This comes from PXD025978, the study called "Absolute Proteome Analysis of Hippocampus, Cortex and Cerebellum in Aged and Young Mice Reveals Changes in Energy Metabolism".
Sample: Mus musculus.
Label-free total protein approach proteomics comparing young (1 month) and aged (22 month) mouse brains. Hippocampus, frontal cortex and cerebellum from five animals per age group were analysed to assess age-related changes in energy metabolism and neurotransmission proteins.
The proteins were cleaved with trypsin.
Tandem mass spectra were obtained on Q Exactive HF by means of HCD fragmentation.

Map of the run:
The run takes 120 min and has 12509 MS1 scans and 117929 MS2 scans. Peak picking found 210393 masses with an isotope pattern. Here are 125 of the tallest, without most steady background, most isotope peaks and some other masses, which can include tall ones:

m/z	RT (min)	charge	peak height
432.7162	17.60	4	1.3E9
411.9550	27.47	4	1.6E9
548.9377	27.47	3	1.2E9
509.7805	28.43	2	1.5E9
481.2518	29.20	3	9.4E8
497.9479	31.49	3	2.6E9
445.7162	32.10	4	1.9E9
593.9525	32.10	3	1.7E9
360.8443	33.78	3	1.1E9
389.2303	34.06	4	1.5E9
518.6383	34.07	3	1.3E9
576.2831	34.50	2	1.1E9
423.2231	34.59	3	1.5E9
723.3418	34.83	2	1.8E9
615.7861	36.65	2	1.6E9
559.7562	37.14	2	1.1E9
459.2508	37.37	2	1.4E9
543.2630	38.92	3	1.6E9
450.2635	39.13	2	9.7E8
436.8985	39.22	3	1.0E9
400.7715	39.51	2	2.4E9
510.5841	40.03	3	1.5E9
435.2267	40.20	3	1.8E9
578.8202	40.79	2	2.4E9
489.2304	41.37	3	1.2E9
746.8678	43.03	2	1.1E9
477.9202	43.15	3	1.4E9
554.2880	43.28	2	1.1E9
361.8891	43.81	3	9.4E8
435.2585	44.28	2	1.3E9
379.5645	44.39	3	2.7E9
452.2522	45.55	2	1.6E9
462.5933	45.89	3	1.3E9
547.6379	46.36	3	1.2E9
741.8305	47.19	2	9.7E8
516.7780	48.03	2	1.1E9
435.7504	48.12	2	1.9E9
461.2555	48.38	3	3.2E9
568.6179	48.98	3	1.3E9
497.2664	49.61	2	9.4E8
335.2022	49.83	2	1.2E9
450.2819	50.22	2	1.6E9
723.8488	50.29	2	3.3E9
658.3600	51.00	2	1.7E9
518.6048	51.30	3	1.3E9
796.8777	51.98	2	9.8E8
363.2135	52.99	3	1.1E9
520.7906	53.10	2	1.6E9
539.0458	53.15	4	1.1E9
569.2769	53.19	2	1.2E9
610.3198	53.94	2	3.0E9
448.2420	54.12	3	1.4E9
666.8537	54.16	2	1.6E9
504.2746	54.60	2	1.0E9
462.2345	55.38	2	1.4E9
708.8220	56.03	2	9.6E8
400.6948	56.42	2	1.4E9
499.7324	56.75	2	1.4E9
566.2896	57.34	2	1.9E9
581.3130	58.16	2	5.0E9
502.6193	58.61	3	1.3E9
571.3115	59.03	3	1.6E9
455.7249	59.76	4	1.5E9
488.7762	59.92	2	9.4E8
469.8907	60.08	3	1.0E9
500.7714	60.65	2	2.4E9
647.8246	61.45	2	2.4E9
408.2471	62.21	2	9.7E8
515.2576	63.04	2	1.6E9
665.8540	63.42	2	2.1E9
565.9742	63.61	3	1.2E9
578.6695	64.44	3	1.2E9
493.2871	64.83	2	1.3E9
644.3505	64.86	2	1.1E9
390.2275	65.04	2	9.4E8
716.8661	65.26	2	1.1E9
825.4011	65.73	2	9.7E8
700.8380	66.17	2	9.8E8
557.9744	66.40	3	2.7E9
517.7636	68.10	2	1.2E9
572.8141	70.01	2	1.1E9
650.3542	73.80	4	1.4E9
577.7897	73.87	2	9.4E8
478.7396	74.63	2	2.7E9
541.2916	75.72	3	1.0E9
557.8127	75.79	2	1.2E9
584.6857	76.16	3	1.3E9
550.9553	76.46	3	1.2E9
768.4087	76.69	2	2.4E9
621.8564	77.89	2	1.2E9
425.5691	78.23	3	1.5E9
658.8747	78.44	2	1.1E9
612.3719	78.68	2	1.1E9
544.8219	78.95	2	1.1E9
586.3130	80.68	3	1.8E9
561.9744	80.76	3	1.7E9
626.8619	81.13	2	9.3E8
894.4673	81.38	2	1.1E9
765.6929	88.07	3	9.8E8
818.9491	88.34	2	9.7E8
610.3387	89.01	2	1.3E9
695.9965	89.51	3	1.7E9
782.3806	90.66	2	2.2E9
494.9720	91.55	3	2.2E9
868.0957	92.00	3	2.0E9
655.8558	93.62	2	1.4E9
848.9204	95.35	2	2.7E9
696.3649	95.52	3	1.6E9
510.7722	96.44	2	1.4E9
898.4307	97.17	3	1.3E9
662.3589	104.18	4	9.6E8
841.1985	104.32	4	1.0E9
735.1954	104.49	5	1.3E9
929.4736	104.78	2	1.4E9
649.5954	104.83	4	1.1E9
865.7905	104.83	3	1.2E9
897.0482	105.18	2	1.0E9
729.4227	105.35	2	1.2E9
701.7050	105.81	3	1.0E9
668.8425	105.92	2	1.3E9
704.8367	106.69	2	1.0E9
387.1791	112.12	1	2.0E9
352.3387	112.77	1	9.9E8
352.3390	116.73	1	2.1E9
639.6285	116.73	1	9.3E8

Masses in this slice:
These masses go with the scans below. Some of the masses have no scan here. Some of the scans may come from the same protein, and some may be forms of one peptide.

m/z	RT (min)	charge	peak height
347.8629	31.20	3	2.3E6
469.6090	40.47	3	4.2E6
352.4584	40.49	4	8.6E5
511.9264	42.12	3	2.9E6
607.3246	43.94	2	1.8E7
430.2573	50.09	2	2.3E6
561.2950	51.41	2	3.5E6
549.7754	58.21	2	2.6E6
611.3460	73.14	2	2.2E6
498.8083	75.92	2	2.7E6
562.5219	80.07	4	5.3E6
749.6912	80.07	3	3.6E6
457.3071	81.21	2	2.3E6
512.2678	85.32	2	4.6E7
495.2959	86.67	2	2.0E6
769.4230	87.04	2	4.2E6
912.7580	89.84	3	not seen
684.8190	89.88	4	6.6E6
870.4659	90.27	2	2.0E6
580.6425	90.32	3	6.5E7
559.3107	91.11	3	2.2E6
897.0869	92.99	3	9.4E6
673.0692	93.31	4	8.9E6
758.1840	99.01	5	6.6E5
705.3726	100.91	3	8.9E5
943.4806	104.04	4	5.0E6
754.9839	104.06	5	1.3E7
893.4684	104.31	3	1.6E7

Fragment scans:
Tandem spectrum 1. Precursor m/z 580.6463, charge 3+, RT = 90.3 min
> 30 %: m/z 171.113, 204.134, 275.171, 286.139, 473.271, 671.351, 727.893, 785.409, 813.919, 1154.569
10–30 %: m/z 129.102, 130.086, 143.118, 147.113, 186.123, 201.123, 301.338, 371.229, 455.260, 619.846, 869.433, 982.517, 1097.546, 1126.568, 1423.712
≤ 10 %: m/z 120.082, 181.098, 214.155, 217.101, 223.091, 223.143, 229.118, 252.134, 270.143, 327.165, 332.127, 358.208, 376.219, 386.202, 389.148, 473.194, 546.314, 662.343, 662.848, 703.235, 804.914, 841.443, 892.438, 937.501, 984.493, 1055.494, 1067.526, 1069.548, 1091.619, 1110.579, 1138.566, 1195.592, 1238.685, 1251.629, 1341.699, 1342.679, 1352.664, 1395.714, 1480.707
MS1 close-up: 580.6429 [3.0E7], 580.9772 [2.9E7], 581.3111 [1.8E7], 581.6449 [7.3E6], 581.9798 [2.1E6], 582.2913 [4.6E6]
Likeliest peptide: LGDICFSLRYVPTAGK [90%]
Source protein: Synaptotagmin-1 (Syt1, P46096) (or a close relative)
Peak annotations: 120.082 (immonium F); 129.102 (y1-H2O); 130.086 (y1-NH3); 143.118 (a2); 147.113 (y1); 171.113 (b2); 186.123 (y2-H2O); 201.123 (internal SL); 204.134 (y2); 217.101 (internal IC); 229.118 (internal DI); 252.134 (internal PTA-H2O); 270.143 (internal PTA); 275.171 (y3); 286.139 (b3); 327.165 (internal PTAG); 332.127 (internal DIC); 358.208 (y4-H2O); 376.219 (y4); 389.148 (internal GDIC); 455.260 (y5-H2O); 473.271 (y5); 546.314 (y10^2+); 619.846 (y11^2+); 662.343 (y12-H2O^2+); 662.848 (y12-H2O^2+ isotope); 671.351 (y12^2+); 727.893 (y13^2+); 785.409 (y14^2+); 804.914 (y15-H2O^2+); 813.919 (y15^2+); 1091.619 (y10); 1238.685 (y11); 1341.699 (y12)

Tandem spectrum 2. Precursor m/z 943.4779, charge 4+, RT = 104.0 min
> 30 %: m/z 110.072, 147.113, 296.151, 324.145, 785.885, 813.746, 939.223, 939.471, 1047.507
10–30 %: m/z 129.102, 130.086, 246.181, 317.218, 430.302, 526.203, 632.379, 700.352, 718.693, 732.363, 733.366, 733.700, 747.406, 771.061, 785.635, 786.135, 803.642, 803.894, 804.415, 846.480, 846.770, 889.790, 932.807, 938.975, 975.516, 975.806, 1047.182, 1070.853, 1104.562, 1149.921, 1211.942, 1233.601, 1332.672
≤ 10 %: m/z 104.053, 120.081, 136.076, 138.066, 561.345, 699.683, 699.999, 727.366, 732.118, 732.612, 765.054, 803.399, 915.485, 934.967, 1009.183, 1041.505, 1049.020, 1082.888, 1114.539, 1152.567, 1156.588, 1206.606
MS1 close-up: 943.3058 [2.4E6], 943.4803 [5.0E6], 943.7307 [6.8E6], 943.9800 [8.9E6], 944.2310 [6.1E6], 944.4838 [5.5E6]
Likeliest peptide: HWSDMLANPRRPIAQWHTLQVEEEVDAMLAVK [99%]
Source protein: Synaptotagmin-1 (Syt1, P46096)
Peak annotations: 104.053 (immonium M); 110.072 (immonium H); 129.102 (y1-H2O); 130.086 (y1-NH3); 147.113 (y1); 246.181 (y2); 296.151 (a2); 317.218 (y3); 324.145 (b2); 430.302 (y4); 526.203 (b4); 561.345 (y5); 632.379 (y6); 699.683 (b17^3+); 733.366 (b18^3+); 733.700 (b18^3+ isotope); 747.406 (y7); 771.061 (b19^3+); 813.746 (b20^3+); 846.480 (y8); 846.770 (b21^3+); 889.790 (b22^3+); 938.975 (precursor-H2O^4+); 939.223 (precursor-NH3^4+); 939.471 (precursor-NH3^4+ isotope); 975.516 (y9); 975.806 (b24^3+); 1047.182 (b26^3+); 1047.507 (b26^3+ isotope); 1049.020 (b17^2+); 1070.853 (b27^3+); 1104.562 (y10); 1114.539 (b28^3+); 1149.921 (y30^3+); 1211.942 (y31^3+); 1233.601 (y11); 1332.672 (y12)

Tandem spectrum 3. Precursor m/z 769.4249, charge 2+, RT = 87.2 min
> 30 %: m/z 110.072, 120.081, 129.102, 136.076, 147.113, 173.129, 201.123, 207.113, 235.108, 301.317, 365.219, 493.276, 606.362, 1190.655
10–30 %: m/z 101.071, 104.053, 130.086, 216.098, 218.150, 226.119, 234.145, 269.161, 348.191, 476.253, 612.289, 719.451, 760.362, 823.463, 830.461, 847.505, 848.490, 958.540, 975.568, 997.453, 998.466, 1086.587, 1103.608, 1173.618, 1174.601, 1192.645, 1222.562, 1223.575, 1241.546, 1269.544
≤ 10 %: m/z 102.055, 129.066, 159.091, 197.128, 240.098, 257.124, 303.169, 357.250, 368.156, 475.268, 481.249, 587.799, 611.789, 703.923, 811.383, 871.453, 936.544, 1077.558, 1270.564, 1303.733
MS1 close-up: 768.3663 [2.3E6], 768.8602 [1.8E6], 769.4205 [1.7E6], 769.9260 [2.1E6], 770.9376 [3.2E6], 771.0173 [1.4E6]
Likeliest peptide: YALSQQQLLQFAK [99%]
Source protein: Sacsin (Sacs, Q9JLC8)
Peak annotations: 101.071 (immonium Q); 120.081 (immonium F); 129.102 (y1-H2O); 130.086 (y1-NH3); 136.076 (immonium Y); 147.113 (y1); 201.123 (y2-NH3); 207.113 (a2); 216.098 (internal SQ); 218.150 (y2); 235.108 (b2); 257.124 (internal QQ); 348.191 (b3); 365.219 (y3); 475.268 (y4-H2O); 476.253 (y4-NH3); 493.276 (y4); 606.362 (y5); 719.451 (y6); 847.505 (y7); 958.540 (y8-NH3); 975.568 (y8); 1086.587 (y9-NH3); 1103.608 (y9); 1173.618 (b10); 1190.655 (y10); 1303.733 (y11)

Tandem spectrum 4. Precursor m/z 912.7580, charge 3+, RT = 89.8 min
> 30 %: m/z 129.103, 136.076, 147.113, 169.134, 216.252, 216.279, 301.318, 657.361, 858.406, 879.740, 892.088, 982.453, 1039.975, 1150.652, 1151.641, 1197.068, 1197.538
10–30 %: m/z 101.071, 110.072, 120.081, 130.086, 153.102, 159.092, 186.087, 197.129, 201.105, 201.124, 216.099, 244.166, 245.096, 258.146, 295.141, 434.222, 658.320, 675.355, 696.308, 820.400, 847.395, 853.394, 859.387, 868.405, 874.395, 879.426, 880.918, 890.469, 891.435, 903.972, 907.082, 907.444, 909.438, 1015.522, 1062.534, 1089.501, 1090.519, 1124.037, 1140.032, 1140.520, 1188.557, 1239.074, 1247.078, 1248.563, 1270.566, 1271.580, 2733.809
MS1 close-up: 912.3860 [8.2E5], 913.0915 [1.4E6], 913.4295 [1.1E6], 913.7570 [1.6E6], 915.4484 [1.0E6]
Likeliest peptide: VPM(+15.99)NTVDFGHVTEEW(+31.99)RDLQSAEK [35%]
Source protein: Synaptotagmin-1 (Syt1, P46096), if the peptide is right
Peak annotations: 101.071 (immonium Q); 110.072 (immonium H); 120.081 (immonium F); 129.103 (y1-H2O); 130.086 (y1-NH3); 147.113 (y1); 159.092 (immonium W); 169.134 (a2); 197.129 (b2); 258.146 (y2-H2O); 434.222 (y4); 657.361 (y6-H2O); 658.320 (b6); 675.355 (y6); 907.082 (precursor-NH3^3+); 982.453 (y16^2+); 1039.975 (y17^2+); 1089.501 (y18^2+); 1140.032 (y19^2+); 1188.557 (y20-NH3^2+); 1197.068 (y20^2+); 1270.566 (y21^2+)

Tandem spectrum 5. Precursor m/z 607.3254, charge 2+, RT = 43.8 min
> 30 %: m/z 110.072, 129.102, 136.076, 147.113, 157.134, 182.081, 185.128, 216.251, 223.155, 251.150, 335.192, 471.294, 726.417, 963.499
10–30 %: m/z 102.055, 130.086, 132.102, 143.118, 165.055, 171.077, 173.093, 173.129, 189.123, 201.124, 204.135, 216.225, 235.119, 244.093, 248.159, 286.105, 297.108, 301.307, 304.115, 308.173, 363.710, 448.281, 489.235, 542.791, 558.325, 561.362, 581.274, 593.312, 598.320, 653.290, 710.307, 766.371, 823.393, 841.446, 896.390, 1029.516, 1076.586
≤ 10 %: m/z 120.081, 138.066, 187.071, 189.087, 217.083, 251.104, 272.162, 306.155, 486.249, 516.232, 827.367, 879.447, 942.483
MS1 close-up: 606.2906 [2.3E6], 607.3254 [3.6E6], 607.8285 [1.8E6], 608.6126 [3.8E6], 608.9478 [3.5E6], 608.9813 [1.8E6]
Likeliest peptide: HLGTEDIISTK [99%]
Source protein: Sacsin (Sacs, Q9JLC8)
Peak annotations: 102.055 (immonium E); 110.072 (immonium H); 129.102 (y1-H2O); 130.086 (y1-NH3); 147.113 (y1); 223.155 (a2); 248.159 (y2); 251.150 (b2); 272.162 (internal LGT); 308.173 (b3); 335.192 (y3); 448.281 (y4); 561.362 (y5); 598.320 (precursor-H2O^2+); 653.290 (b6); 766.371 (b7); 879.447 (b8); 963.499 (y9); 1076.586 (y10)

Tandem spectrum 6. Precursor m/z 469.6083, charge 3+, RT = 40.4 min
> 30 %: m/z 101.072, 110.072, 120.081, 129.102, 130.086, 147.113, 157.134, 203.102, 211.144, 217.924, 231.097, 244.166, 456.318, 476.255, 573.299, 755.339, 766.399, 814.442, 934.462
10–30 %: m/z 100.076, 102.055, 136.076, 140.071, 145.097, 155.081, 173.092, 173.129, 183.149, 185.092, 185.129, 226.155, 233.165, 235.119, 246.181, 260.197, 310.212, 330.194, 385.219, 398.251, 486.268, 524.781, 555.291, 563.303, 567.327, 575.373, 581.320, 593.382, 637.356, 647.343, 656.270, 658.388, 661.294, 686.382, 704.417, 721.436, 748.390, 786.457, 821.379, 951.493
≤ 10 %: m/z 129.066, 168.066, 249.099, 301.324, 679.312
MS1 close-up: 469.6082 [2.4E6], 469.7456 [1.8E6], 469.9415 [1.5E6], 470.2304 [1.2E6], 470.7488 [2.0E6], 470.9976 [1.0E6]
Likeliest peptide: RLDTSIQHPLVK [99%]
Source protein: Sacsin (Sacs, Q9JLC8)
Peak annotations: 101.072 (immonium Q); 110.072 (immonium H); 129.102 (y1-H2O); 130.086 (y1-NH3); 147.113 (y1); 246.181 (y2); 310.212 (internal PLV); 385.219 (b3); 456.318 (y4); 476.255 (b8^2+); 486.268 (b4); 524.781 (b9^2+); 555.291 (b5-H2O); 573.299 (b5); 581.320 (b10^2+); 593.382 (y5); 658.388 (a6); 686.382 (b6); 721.436 (y6); 814.442 (b7); 951.493 (b8)

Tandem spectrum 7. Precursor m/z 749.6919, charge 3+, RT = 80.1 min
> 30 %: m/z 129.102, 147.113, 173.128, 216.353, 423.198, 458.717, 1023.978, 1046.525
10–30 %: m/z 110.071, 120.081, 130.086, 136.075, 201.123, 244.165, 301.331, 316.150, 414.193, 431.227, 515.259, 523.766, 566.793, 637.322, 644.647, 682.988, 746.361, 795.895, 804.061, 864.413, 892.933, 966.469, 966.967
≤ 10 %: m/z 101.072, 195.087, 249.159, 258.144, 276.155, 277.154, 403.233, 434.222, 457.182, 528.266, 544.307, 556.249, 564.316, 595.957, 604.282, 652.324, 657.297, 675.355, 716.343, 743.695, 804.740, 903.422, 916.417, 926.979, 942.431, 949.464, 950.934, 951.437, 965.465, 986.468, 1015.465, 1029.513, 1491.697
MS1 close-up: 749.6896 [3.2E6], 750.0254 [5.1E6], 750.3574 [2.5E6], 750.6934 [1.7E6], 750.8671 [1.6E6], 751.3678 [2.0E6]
Likeliest peptide: TVDFGHVTEEWRDLQSAEK [99%]
Source protein: Synaptotagmin-1 (Syt1, P46096)
Peak annotations: 101.072 (immonium Q); 110.071 (immonium H); 120.081 (immonium F); 129.102 (y1-H2O); 130.086 (y1-NH3); 147.113 (y1); 173.128 (a2); 195.087 (internal GH); 201.123 (b2); 258.144 (y2-H2O); 276.155 (y2); 316.150 (b3); 434.222 (y4); 457.182 (internal DFGH); 566.793 (y9^2+); 644.647 (y16^3+); 657.297 (b6); 675.355 (y6); 682.988 (y17^3+); 743.695 (precursor-H2O^3+); 746.361 (y12^2+); 795.895 (y13^2+); 864.413 (y14^2+); 892.933 (y15^2+); 942.431 (b16-NH3^2+); 950.934 (b16^2+); 951.437 (b16^2+ isotope); 966.469 (y16^2+); 966.967 (y16^2+ isotope); 986.468 (b9); 1015.465 (y17-NH3^2+); 1023.978 (y17^2+); 1491.697 (y12)

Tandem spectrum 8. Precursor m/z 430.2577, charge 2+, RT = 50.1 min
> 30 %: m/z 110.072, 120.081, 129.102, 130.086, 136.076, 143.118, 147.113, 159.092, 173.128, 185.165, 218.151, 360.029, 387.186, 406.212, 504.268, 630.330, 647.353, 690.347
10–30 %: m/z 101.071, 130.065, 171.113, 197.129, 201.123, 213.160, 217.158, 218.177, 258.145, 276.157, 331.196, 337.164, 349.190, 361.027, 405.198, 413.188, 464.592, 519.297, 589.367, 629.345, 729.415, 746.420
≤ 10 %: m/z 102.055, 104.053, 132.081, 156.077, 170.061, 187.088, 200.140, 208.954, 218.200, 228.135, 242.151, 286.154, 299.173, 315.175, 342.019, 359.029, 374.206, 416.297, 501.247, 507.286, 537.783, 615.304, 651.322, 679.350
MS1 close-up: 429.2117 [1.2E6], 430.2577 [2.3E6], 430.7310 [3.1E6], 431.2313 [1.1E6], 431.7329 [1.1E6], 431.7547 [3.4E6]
Likeliest peptide: LVQLGMAK [99%]
Source protein: Sacsin (Sacs, Q9JLC8)
Peak annotations: 101.071 (immonium Q); 104.053 (immonium M); 129.102 (y1-H2O); 130.086 (y1-NH3); 147.113 (y1); 185.165 (a2); 200.140 (y2-H2O); 201.123 (y2-NH3); 213.160 (b2); 218.151 (y2); 299.173 (internal QLG); 349.190 (y3); 406.212 (y4); 519.297 (y5); 630.330 (y6-NH3); 647.353 (y6); 746.420 (y7)

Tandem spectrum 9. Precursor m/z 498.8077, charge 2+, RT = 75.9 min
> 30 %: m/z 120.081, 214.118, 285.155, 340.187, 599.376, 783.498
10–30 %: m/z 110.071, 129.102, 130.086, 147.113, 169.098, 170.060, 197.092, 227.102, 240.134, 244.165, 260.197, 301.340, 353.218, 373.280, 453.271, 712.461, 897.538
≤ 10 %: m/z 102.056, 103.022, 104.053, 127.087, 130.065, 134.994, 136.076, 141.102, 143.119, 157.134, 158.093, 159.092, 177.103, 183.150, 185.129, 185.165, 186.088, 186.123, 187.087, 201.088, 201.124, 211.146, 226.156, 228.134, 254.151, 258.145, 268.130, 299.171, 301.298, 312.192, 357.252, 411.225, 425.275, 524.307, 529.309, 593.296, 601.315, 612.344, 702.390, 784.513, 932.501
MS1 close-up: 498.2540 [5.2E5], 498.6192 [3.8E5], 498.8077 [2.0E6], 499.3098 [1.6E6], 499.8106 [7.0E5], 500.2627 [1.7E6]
Likeliest peptide: VNALPEILK [99%]
Source protein: Sacsin (Sacs, Q9JLC8)
Peak annotations: 102.056 (immonium E); 129.102 (y1-H2O); 130.086 (y1-NH3); 147.113 (y1); 157.134 (internal AL-CO); 158.093 (internal NA-CO); 183.150 (internal LP-CO); 185.129 (internal AL); 186.088 (internal NA); 186.123 (a2); 197.092 (b2-NH3); 211.146 (internal LP); 214.118 (b2); 227.102 (internal PE); 260.197 (y2); 268.130 (b3-NH3); 285.155 (b3); 299.171 (internal NAL); 340.187 (internal LPE); 373.280 (y3); 411.225 (internal ALPE); 453.271 (internal LPEI); 599.376 (y5); 712.461 (y6); 783.498 (y7); 897.538 (y8)

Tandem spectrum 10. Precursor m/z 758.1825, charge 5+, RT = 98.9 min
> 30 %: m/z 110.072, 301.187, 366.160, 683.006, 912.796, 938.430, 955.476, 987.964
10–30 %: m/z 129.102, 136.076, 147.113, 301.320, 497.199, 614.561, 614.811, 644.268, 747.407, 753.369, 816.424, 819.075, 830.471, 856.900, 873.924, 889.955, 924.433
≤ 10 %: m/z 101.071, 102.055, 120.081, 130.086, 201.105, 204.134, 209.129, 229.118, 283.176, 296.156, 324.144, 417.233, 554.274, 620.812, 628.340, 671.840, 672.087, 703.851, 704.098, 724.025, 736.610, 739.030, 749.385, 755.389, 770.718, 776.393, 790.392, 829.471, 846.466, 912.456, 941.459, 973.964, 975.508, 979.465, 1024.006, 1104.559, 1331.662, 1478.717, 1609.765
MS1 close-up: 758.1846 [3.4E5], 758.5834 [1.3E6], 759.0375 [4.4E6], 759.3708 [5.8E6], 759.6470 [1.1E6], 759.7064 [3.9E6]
Against scan 2, this peptide measures about 15.99 Da heavier. Shared peaks include that scan's b2, y1, y7, y8, y9 and y10. Shifted by that mass, divided by the ion's charge: scan 2's b19^3+ to 776.393, b20^3+ to 819.075.
Likeliest peptide: HWSDM(+15.99)LANPRRPIAQWHTLQVEEEVDAMLAVK [90%]
Source protein: Synaptotagmin-1 (Syt1, P46096)
Peak annotations: 101.071 (immonium Q); 102.055 (immonium E); 110.072 (immonium H); 129.102 (y1-H2O); 130.086 (y1-NH3); 147.113 (y1); 296.156 (a2); 324.144 (b2); 747.407 (y7); 770.718 (y20^3+); 776.393 (b19^3+); 819.075 (b20^3+); 846.466 (y8); 975.508 (y9); 979.465 (b16-H2O^2+); 1104.559 (y10)

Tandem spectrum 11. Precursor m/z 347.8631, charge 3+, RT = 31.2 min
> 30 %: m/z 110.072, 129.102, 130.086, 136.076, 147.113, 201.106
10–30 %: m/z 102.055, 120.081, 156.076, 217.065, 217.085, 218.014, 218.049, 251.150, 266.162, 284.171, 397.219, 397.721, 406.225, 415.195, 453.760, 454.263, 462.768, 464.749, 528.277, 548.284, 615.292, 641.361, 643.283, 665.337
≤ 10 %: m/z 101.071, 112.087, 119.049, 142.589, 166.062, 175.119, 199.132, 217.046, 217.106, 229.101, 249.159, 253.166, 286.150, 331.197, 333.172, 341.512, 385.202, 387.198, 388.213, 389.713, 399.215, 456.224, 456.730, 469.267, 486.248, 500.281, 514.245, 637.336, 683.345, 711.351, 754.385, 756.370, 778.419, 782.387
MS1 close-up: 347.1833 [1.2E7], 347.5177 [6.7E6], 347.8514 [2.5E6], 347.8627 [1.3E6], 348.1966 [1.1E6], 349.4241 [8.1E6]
Likeliest peptide: none found

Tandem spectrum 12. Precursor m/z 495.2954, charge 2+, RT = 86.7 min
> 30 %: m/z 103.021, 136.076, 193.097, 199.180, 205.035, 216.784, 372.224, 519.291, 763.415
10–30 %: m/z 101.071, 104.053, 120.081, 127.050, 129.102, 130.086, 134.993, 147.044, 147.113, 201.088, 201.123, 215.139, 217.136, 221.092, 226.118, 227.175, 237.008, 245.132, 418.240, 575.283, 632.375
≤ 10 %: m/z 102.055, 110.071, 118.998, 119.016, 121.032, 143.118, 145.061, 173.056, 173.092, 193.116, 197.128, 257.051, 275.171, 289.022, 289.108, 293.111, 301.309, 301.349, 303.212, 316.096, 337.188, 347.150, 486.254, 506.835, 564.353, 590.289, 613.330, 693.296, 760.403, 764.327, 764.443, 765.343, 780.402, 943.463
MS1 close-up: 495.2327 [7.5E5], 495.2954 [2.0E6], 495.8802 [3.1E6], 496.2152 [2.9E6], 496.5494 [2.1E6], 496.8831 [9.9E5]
Likeliest peptide: LIMLFPQK [99%]
Source protein: Sacsin (Sacs, Q9JLC8)
Peak annotations: 101.071 (immonium Q); 104.053 (immonium M); 120.081 (immonium F); 129.102 (y1-H2O); 130.086 (y1-NH3); 147.113 (y1); 199.180 (a2); 227.175 (b2); 275.171 (y2); 372.224 (y3); 519.291 (y4); 632.375 (y5); 763.415 (y6)

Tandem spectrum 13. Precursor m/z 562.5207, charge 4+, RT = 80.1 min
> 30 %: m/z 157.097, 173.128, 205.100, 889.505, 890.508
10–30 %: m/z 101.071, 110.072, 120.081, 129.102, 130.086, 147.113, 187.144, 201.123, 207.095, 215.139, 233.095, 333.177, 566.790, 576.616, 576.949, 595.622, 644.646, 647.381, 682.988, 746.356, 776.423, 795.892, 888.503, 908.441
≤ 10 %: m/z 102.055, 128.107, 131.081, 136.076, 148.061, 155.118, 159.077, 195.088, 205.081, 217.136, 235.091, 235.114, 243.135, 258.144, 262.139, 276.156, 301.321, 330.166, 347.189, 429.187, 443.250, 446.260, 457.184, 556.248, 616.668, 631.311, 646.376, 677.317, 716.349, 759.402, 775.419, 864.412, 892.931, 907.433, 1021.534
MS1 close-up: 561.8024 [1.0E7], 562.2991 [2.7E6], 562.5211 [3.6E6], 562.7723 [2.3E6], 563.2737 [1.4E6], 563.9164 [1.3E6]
The same neutral mass as scan 7, in a different charge state and at about the same time. Shared peaks include scan 7's y2, y9^2+, y12^2+, y13^2+, y14^2+, y15^2+, y16^3+ and y17^3+.
Likeliest peptide: TVDFGHVTEEWRDLQSAEK [99%]
Source protein: Synaptotagmin-1 (Syt1, P46096)
Peak annotations: 101.071 (immonium Q); 102.055 (immonium E); 110.072 (immonium H); 120.081 (immonium F); 129.102 (y1-H2O); 130.086 (y1-NH3); 147.113 (y1); 173.128 (a2); 201.123 (b2); 258.144 (y2-H2O); 276.156 (y2); 330.166 (y3-NH3); 347.189 (y3); 457.184 (internal DFGH); 566.790 (y9^2+); 576.616 (y14^3+); 576.949 (y14^3+ isotope); 595.622 (y15^3+); 631.311 (y10^2+); 644.646 (y16^3+); 682.988 (y17^3+); 746.356 (y12^2+); 795.892 (y13^2+); 864.412 (y14^2+); 892.931 (y15^2+); 907.433 (b15^2+)

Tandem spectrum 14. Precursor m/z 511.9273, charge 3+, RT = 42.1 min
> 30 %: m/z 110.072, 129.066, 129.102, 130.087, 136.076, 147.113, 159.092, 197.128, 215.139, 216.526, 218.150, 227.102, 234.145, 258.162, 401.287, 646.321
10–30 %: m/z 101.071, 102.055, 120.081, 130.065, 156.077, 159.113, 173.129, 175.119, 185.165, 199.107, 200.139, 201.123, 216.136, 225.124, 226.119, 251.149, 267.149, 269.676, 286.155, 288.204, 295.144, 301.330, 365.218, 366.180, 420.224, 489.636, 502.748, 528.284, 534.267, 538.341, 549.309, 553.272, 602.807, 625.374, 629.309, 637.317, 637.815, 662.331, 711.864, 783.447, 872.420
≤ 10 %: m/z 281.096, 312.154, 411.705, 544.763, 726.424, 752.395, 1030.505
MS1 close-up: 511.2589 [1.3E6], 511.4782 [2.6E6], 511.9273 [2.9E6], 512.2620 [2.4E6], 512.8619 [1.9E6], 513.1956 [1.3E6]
Likeliest peptide: EISVRANTENWSK [99%]
Source protein: Sacsin (Sacs, Q9JLC8)
Peak annotations: 102.055 (a1); 129.102 (y1-H2O); 130.087 (y1-NH3); 147.113 (y1); 159.092 (immonium W); 215.139 (a2); 216.136 (y2-H2O); 225.124 (b2-H2O); 234.145 (y2); 312.154 (b3-H2O); 420.224 (y3); 534.267 (y4); 544.763 (y9-NH3^2+); 553.272 (y9^2+); 602.807 (y10^2+); 637.317 (y11-H2O^2+); 637.815 (y11-NH3^2+); 646.321 (y11^2+)

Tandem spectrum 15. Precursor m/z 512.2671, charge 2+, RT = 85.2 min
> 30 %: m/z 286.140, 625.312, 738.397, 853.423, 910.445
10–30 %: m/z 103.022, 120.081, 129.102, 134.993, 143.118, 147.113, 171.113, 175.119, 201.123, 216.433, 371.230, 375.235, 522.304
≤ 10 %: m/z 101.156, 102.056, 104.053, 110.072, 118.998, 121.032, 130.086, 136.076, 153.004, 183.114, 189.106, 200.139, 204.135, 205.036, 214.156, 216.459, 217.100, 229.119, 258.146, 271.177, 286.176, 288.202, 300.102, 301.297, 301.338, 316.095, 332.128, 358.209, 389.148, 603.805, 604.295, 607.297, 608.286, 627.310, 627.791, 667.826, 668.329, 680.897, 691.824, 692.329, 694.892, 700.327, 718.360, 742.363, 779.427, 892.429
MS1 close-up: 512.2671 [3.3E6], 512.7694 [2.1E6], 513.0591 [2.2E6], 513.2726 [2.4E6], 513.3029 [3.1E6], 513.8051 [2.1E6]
Against scan 1, the neutral mass is about 716.40 Da lighter. Recurring here: that scan's b2 and b3. Shifted by that mass: that scan's y12 to 625.312 (y5 here).
Likeliest peptide: LGDICFSLR [99%]
Source protein: Synaptotagmin-1 (Syt1, P46096) (or a close relative)
Peak annotations: 120.081 (immonium F); 143.118 (a2); 171.113 (b2); 175.119 (y1); 183.114 (internal SL-H2O); 189.106 (internal IC-CO); 201.123 (internal SL); 217.100 (internal IC); 229.119 (internal DI); 258.146 (a3); 271.177 (y2-NH3); 286.140 (b3); 288.202 (y2); 332.128 (internal DIC); 358.209 (y3-NH3); 375.235 (y3); 389.148 (internal GDIC); 522.304 (y4); 607.297 (y5-H2O); 608.286 (y5-NH3); 625.312 (y5); 738.397 (y6); 853.423 (y7); 892.429 (y8-H2O); 910.445 (y8)

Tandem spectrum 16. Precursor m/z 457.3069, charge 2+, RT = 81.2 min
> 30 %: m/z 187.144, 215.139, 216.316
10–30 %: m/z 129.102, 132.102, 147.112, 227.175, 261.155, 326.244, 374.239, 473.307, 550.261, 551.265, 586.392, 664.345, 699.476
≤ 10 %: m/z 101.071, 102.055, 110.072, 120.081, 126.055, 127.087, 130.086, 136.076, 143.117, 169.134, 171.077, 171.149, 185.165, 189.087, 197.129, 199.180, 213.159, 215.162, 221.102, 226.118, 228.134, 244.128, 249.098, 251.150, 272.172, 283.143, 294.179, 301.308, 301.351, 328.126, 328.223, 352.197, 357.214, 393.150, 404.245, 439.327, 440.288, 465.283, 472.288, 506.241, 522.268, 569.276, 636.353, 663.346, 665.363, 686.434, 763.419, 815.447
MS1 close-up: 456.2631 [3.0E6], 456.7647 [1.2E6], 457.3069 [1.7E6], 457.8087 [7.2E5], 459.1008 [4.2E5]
Likeliest peptide: TLLLVLNK [99%]
Source protein: Sacsin (Sacs, Q9JLC8)
Peak annotations: 129.102 (y1-H2O); 130.086 (y1-NH3); 147.112 (y1); 185.165 (internal LV-CO); 187.144 (a2); 197.129 (b2-H2O); 199.180 (internal LL-CO); 213.159 (internal LV); 215.139 (b2); 227.175 (internal LL); 228.134 (internal LN); 244.128 (y2-NH3); 261.155 (y2); 326.244 (internal LLV); 328.223 (b3); 357.214 (y3-NH3); 374.239 (y3); 439.327 (internal LLLV); 440.288 (internal LVLN); 473.307 (y4); 586.392 (y5); 699.476 (y6)

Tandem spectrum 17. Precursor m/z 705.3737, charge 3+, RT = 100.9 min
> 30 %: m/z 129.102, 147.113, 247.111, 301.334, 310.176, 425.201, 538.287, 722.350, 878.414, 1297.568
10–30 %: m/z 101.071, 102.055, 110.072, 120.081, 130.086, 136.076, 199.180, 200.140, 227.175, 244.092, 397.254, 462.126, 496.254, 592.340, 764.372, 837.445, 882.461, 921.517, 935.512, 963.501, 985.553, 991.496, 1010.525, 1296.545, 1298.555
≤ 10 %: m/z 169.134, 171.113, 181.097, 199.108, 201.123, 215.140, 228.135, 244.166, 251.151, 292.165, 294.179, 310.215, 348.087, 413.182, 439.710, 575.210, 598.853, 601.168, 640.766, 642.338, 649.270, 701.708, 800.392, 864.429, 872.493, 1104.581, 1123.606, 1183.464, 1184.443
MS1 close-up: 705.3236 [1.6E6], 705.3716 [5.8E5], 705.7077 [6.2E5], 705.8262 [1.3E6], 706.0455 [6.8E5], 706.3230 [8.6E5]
Likeliest peptide: TRPFFDNLLQDELQHLK [90%]
Source protein: Sacsin (Sacs, Q9JLC8)
Peak annotations: 101.071 (immonium Q); 102.055 (immonium E); 110.072 (immonium H); 120.081 (immonium F); 129.102 (y1-H2O); 130.086 (y1-NH3); 147.113 (y1); 397.254 (y3); 439.710 (b7^2+); 496.254 (b8^2+); 764.372 (b6); 878.414 (b7); 882.461 (y7); 963.501 (a8); 991.496 (b8); 1010.525 (y8); 1104.581 (b9); 1123.606 (y9)

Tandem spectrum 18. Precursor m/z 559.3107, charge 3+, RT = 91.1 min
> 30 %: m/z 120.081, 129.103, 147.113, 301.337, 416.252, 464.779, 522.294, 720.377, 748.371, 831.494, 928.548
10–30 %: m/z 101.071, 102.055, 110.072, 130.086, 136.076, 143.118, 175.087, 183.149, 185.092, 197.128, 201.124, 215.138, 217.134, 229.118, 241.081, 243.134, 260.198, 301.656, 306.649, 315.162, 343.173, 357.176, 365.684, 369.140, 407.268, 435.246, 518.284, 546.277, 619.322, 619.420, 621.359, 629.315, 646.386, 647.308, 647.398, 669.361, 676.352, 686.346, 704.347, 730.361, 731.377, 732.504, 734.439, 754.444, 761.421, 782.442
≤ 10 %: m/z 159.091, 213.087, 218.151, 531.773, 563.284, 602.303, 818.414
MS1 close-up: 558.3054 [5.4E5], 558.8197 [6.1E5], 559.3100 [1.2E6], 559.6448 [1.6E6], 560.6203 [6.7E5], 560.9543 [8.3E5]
Likeliest peptide: GRFGQTTPPLVDFLK [99%]
Source protein: Sacsin (Sacs, Q9JLC8)
Peak annotations: 101.071 (immonium Q); 120.081 (immonium F); 129.103 (y1-H2O); 130.086 (y1-NH3); 147.113 (y1); 260.198 (y2); 315.162 (b6-H2O^2+); 365.684 (b7-H2O^2+); 407.268 (y3); 416.252 (y7^2+); 464.779 (y8^2+); 518.284 (a5); 522.294 (y4); 546.277 (b5); 621.359 (y5); 629.315 (b6-H2O); 669.361 (internal PPLVDF); 720.377 (a7); 730.361 (b7-H2O); 734.439 (y6); 748.371 (b7); 831.494 (y7); 928.548 (y8)

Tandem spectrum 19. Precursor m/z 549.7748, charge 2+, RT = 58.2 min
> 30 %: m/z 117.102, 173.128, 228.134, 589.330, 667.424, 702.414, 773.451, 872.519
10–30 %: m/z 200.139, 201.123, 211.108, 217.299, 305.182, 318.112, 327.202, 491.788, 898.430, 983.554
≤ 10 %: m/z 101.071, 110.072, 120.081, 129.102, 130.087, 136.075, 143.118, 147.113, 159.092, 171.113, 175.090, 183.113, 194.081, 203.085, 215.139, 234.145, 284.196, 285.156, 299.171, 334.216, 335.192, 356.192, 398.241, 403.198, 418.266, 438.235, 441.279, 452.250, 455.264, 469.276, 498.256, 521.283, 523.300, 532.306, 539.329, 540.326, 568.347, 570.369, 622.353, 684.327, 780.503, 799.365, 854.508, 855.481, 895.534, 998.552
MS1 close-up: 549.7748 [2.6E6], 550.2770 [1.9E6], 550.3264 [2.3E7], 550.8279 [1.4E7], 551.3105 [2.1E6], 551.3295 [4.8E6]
Likeliest peptide: TVVDWYTSK [99%]
Source protein: Sacsin (Sacs, Q9JLC8)
Peak annotations: 129.102 (y1-H2O); 130.087 (y1-NH3); 136.075 (immonium Y); 147.113 (y1); 159.092 (immonium W); 173.128 (a2); 183.113 (b2-H2O); 201.123 (b2); 234.145 (y2); 335.192 (y3); 498.256 (y4); 799.365 (y6); 898.430 (y7)
Looks chimeric with: VQVALGNIASK, charge 2, m/z 550.33; its peaks: 228.134 (b2); 305.182 (y3); 327.202 (b3); 398.241 (b4); 418.266 (y4); 532.306 (y5); 568.347 (b6); 589.330 (y6); 702.414 (y7); 773.451 (y8); 872.519 (y9)

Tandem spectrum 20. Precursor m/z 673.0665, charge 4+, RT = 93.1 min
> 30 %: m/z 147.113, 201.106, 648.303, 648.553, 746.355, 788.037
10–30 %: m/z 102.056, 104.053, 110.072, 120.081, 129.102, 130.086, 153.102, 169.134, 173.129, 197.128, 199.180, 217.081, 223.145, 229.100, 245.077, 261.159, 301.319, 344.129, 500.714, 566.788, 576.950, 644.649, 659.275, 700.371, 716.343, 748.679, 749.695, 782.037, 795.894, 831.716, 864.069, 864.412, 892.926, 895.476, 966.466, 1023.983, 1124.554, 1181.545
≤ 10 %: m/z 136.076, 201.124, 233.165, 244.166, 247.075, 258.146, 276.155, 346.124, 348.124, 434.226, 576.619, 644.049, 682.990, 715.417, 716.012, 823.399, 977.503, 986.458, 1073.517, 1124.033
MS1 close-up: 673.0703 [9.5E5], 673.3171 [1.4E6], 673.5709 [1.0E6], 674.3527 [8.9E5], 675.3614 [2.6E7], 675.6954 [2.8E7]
Compared with scan 7, the neutral mass is about 442.18 Da heavier. The peaks in common include that scan's y12^2+, y13^2+, y14^2+, y15^2+, y16^2+, y16^3+, y17^2+ and y17^3+.
Likeliest peptide: VPMN(+0.98)TVDFGHVTEEWRDLQSAEK [95%]
Source protein: Synaptotagmin-1 (Syt1, P46096)
Peak annotations: 102.056 (immonium E); 104.053 (immonium M); 110.072 (immonium H); 120.081 (immonium F); 129.102 (y1-H2O); 130.086 (y1-NH3); 147.113 (y1); 169.134 (a2); 173.129 (internal TV-CO); 197.128 (b2); 201.106 (internal PM-CO); 201.124 (internal TV); 217.081 (internal N(+0.98)T); 229.100 (internal PM); 247.075 (internal MN(+0.98)); 258.146 (y2-H2O); 276.155 (y2); 344.129 (internal PMN(+0.98)); 348.124 (internal MN(+0.98)T); 434.226 (y4); 566.788 (y9^2+); 576.619 (y14^3+); 576.950 (y14^3+ isotope); 644.649 (y16^3+); 648.303 (y22^4+); 648.553 (y22^4+ isotope); 659.275 (internal PMN(+0.98)TVD); 682.990 (y17^3+); 716.012 (y18^3+); 716.343 (y18^3+ isotope); 746.355 (y12^2+); 749.695 (y19^3+); 788.037 (y20^3+); 795.894 (y13^2+); 831.716 (y21^3+); 864.069 (y22^3+); 864.412 (y14^2+); 892.926 (y15^2+); 966.466 (y16^2+); 1023.983 (y17^2+); 1073.517 (y18^2+); 1124.033 (y19^2+); 1181.545 (y20^2+)

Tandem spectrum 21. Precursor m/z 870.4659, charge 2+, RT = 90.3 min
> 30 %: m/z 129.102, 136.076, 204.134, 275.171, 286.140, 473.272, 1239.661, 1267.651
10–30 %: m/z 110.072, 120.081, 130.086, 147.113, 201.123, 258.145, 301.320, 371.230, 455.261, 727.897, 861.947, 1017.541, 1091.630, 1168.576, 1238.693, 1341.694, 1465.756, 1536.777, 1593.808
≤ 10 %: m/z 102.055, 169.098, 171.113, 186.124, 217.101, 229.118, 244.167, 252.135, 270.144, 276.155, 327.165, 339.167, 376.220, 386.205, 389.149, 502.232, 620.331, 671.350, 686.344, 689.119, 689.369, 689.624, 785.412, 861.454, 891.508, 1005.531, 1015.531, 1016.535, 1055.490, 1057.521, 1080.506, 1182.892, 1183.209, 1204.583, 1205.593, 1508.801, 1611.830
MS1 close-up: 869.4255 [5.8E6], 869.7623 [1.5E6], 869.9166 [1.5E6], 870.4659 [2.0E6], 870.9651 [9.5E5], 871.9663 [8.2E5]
Same neutral mass as scan 1, in a different charge state and at about the same time. Recurring here: scan 1's y4, y5, y10, y11, y12, y12^2+, y13^2+ and y14^2+.
Likeliest peptide: LGDICFSLRYVPTAGK [90%]
Source protein: Synaptotagmin-1 (Syt1, P46096) (or a close relative)
Peak annotations: 120.081 (immonium F); 129.102 (y1-H2O); 130.086 (y1-NH3); 136.076 (immonium Y); 147.113 (y1); 171.113 (b2); 186.124 (y2-H2O); 201.123 (internal SL); 204.134 (y2); 217.101 (internal IC); 229.118 (internal DI); 252.135 (internal PTA-H2O); 258.145 (a3); 270.144 (internal PTA); 275.171 (y3); 286.140 (b3); 327.165 (internal PTAG); 376.220 (y4); 389.149 (internal GDIC); 455.261 (y5-H2O); 473.272 (y5); 502.232 (b5); 671.350 (y12^2+); 727.897 (y13^2+); 785.412 (y14^2+); 861.454 (precursor-H2O^2+); 861.947 (precursor-NH3^2+); 891.508 (y8); 1005.531 (b9); 1091.630 (y10); 1168.576 (b10); 1238.693 (y11); 1239.661 (a11); 1267.651 (b11); 1341.694 (y12); 1465.756 (b13); 1508.801 (a14); 1536.777 (b14); 1593.808 (b15)

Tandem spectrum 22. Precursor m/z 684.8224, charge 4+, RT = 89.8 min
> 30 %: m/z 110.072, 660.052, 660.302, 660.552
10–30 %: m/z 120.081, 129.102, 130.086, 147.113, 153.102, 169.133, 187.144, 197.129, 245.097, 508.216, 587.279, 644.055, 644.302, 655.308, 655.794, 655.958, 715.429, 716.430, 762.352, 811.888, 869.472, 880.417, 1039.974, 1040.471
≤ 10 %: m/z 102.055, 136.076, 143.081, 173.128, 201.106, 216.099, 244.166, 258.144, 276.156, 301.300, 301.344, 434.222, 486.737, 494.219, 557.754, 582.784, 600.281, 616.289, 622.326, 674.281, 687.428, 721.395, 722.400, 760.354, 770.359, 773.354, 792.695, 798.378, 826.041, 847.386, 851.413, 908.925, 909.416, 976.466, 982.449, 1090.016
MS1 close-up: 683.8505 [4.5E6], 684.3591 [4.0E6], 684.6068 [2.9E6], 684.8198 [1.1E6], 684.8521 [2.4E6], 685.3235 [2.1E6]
Compared with scan 20, this peptide measures about 47.02 Da heavier. Shared peaks include that scan's b2, y1, y2 and y4. Shifted by that mass, divided by the ion's charge: that scan's y21^3+ to 847.386, y22^4+ to 660.052.
Likeliest peptide: VPM(+15.99)NTVDFGHVTEEW(+31.99)RDLQSAEK [80%]
Source protein: Synaptotagmin-1 (Syt1, P46096), if the peptide is right
Peak annotations: 102.055 (immonium E); 110.072 (immonium H); 120.081 (immonium F); 129.102 (y1-H2O); 130.086 (y1-NH3); 147.113 (y1); 169.133 (a2); 197.129 (b2); 258.144 (y2-H2O); 276.156 (y2); 434.222 (y4); 557.754 (b10^2+); 582.784 (y9^2+); 587.279 (y14^3+); 655.308 (y16^3+); 660.052 (y22^4+); 660.302 (y22^4+ isotope); 660.552 (y22^4+ 2nd isotope); 674.281 (internal PM(+15.99)NTVD); 760.354 (y19^3+); 762.352 (y12^2+); 773.354 (b7); 798.378 (y20^3+); 811.888 (y13^2+); 847.386 (y21^3+); 880.417 (y14^2+); 908.925 (y15^2+); 982.449 (y16^2+); 1039.974 (y17^2+); 1040.471 (y17^2+ isotope)

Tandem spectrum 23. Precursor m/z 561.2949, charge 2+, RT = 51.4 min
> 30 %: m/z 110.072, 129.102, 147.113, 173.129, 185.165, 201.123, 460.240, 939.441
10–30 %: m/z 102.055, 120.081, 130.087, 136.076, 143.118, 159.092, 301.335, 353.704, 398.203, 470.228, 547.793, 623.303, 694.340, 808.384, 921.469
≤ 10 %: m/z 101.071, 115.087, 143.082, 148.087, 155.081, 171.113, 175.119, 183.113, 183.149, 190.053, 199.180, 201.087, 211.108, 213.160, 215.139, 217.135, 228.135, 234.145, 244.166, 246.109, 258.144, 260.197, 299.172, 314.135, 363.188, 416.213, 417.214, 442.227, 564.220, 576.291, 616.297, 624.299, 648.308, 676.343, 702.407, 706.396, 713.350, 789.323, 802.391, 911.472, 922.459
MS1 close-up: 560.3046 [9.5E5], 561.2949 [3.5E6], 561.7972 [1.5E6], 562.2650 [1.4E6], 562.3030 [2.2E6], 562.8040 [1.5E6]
Likeliest peptide: SILNAYPSEK [99%]
Source protein: Sacsin (Sacs, Q9JLC8)
Peak annotations: 102.055 (immonium E); 129.102 (y1-H2O); 130.087 (y1-NH3); 136.076 (immonium Y); 147.113 (y1); 173.129 (a2); 183.113 (b2-H2O); 201.123 (b2); 228.135 (internal LN); 258.144 (y2-H2O); 299.172 (internal LNA); 314.135 (internal PSE); 363.188 (y3); 442.227 (y4-H2O); 460.240 (y4); 623.303 (y5); 694.340 (y6); 808.384 (y7); 921.469 (y8)

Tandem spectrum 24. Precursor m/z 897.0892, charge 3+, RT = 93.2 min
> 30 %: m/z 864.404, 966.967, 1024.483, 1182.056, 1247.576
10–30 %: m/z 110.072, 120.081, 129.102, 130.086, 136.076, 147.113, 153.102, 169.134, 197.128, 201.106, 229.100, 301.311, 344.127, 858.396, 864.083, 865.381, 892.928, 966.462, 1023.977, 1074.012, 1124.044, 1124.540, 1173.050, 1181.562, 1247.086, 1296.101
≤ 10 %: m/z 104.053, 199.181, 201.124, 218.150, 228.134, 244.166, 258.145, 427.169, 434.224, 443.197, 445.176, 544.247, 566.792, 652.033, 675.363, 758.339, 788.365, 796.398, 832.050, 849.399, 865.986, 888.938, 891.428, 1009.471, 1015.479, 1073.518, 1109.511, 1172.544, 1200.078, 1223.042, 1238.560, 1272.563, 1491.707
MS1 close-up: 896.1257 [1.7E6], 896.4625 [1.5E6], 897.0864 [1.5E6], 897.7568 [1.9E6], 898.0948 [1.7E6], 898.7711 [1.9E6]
Same neutral mass as scan 20, in a different charge state and at about the same time. Shared peaks include that scan's y4, y9^2+, y15^2+, y16^2+, y17^2+, y18^2+, y19^2+ and y20^2+.
Likeliest peptide: VPMN(+0.98)TVDFGHVTEEWRDLQSAEK [98%]
Source protein: Synaptotagmin-1 (Syt1, P46096)
Peak annotations: 104.053 (immonium M); 110.072 (immonium H); 120.081 (immonium F); 129.102 (y1-H2O); 130.086 (y1-NH3); 147.113 (y1); 169.134 (a2); 197.128 (b2); 258.145 (y2-H2O); 344.127 (internal PMN(+0.98)); 434.224 (y4); 443.197 (b4); 445.176 (internal PMN(+0.98)T); 544.247 (b5); 566.792 (y9^2+); 675.363 (y6); 758.339 (b7); 891.428 (precursor-NH3^3+); 892.928 (y15^2+); 966.462 (y16^2+); 966.967 (y16^2+ isotope); 1015.479 (y17-NH3^2+); 1023.977 (y17^2+); 1024.483 (y17^2+ isotope); 1073.518 (y18^2+); 1124.044 (y19^2+); 1124.540 (y19^2+ isotope); 1172.544 (y20-H2O^2+); 1173.050 (y20-NH3^2+); 1181.562 (y20^2+); 1182.056 (y20^2+ isotope); 1238.560 (y21-NH3^2+); 1247.086 (y21^2+); 1491.707 (y12)

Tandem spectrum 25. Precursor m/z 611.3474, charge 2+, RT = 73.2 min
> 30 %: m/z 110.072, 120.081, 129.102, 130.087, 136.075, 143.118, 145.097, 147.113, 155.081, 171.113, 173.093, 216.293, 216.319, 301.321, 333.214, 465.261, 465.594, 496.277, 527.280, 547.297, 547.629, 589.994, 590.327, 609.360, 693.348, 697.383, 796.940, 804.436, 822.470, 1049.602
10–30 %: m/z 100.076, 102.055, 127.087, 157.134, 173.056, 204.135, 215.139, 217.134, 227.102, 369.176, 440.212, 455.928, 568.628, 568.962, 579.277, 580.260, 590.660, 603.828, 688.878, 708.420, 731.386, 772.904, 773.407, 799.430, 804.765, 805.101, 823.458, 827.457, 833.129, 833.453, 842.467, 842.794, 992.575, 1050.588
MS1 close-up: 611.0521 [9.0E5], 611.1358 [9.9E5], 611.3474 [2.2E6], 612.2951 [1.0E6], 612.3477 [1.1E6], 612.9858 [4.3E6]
Likeliest peptide: ATGGLNVLYSVK [99%]
Source protein: Sacsin (Sacs, Q9JLC8)
Peak annotations: 129.102 (y1-H2O); 130.087 (y1-NH3); 136.075 (immonium Y); 145.097 (a2); 147.113 (y1); 155.081 (b2-H2O); 173.093 (b2); 333.214 (y3); 496.277 (y4); 609.360 (y5); 708.420 (y6); 822.470 (y7); 992.575 (y9); 1049.602 (y10)

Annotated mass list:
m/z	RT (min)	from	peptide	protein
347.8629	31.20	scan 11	unknown	-
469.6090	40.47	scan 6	RLDTSIQHPLVK	Sacs
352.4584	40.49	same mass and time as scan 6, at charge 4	RLDTSIQHPLVK	Sacs
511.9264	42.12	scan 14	EISVRANTENWSK	Sacs
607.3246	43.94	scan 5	HLGTEDIISTK	Sacs
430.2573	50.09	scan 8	LVQLGMAK	Sacs
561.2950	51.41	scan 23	SILNAYPSEK	Sacs
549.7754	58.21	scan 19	TVVDWYTSK	Sacs
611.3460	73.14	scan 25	ATGGLNVLYSVK	Sacs
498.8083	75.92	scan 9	VNALPEILK	Sacs
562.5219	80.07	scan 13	TVDFGHVTEEWRDLQSAEK	Syt1
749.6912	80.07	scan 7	TVDFGHVTEEWRDLQSAEK	Syt1
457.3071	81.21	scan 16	TLLLVLNK	Sacs
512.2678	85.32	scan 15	LGDICFSLR	Syt1 (or a close relative)
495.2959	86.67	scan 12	LIMLFPQK	Sacs
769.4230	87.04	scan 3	YALSQQQLLQFAK	Sacs
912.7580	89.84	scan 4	VPM(+15.99)NTVDFGHVTEEW(+31.99)RDLQSAEK (only a guess)	Syt1, if the peptide is right
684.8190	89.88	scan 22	VPM(+15.99)NTVDFGHVTEEW(+31.99)RDLQSAEK (uncertain)	Syt1, if the peptide is right
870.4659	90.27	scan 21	LGDICFSLRYVPTAGK	Syt1 (or a close relative)
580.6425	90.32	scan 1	LGDICFSLRYVPTAGK	Syt1 (or a close relative)
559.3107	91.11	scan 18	GRFGQTTPPLVDFLK	Sacs
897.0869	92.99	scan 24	VPMN(+0.98)TVDFGHVTEEWRDLQSAEK	Syt1
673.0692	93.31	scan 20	VPMN(+0.98)TVDFGHVTEEWRDLQSAEK	Syt1
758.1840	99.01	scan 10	HWSDM(+15.99)LANPRRPIAQWHTLQVEEEVDAMLAVK	Syt1
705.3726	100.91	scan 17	TRPFFDNLLQDELQHLK	Sacs
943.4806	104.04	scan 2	HWSDMLANPRRPIAQWHTLQVEEEVDAMLAVK	Syt1
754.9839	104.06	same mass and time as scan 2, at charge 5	HWSDMLANPRRPIAQWHTLQVEEEVDAMLAVK	Syt1
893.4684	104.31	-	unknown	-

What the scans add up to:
- Scans 1, 2, 7, 10, 13, 15, 20, 21 and 24: 5 peptides of Synaptotagmin-1 (Syt1, P46096). These scans cover residues 245-267, 273-288 and 389-420 of its 421 residues. 2 of the peptides could also come from a close relative. Scans 4 and 22 may belong here too.
- Scans 3, 5, 6, 8, 9, 12, 14, 16, 17, 18, 19, 23 and 25: 13 peptides of Sacsin (Sacs, Q9JLC8). These scans cover residues 87-101, 856-867, 1132-1139, 1232-1240, 2150-2157, 2536-2545, 2757-2768, 3025-3041, 3595-3620, 3843-3853, 3963-3970 and 4303-4311 of its 4582 residues.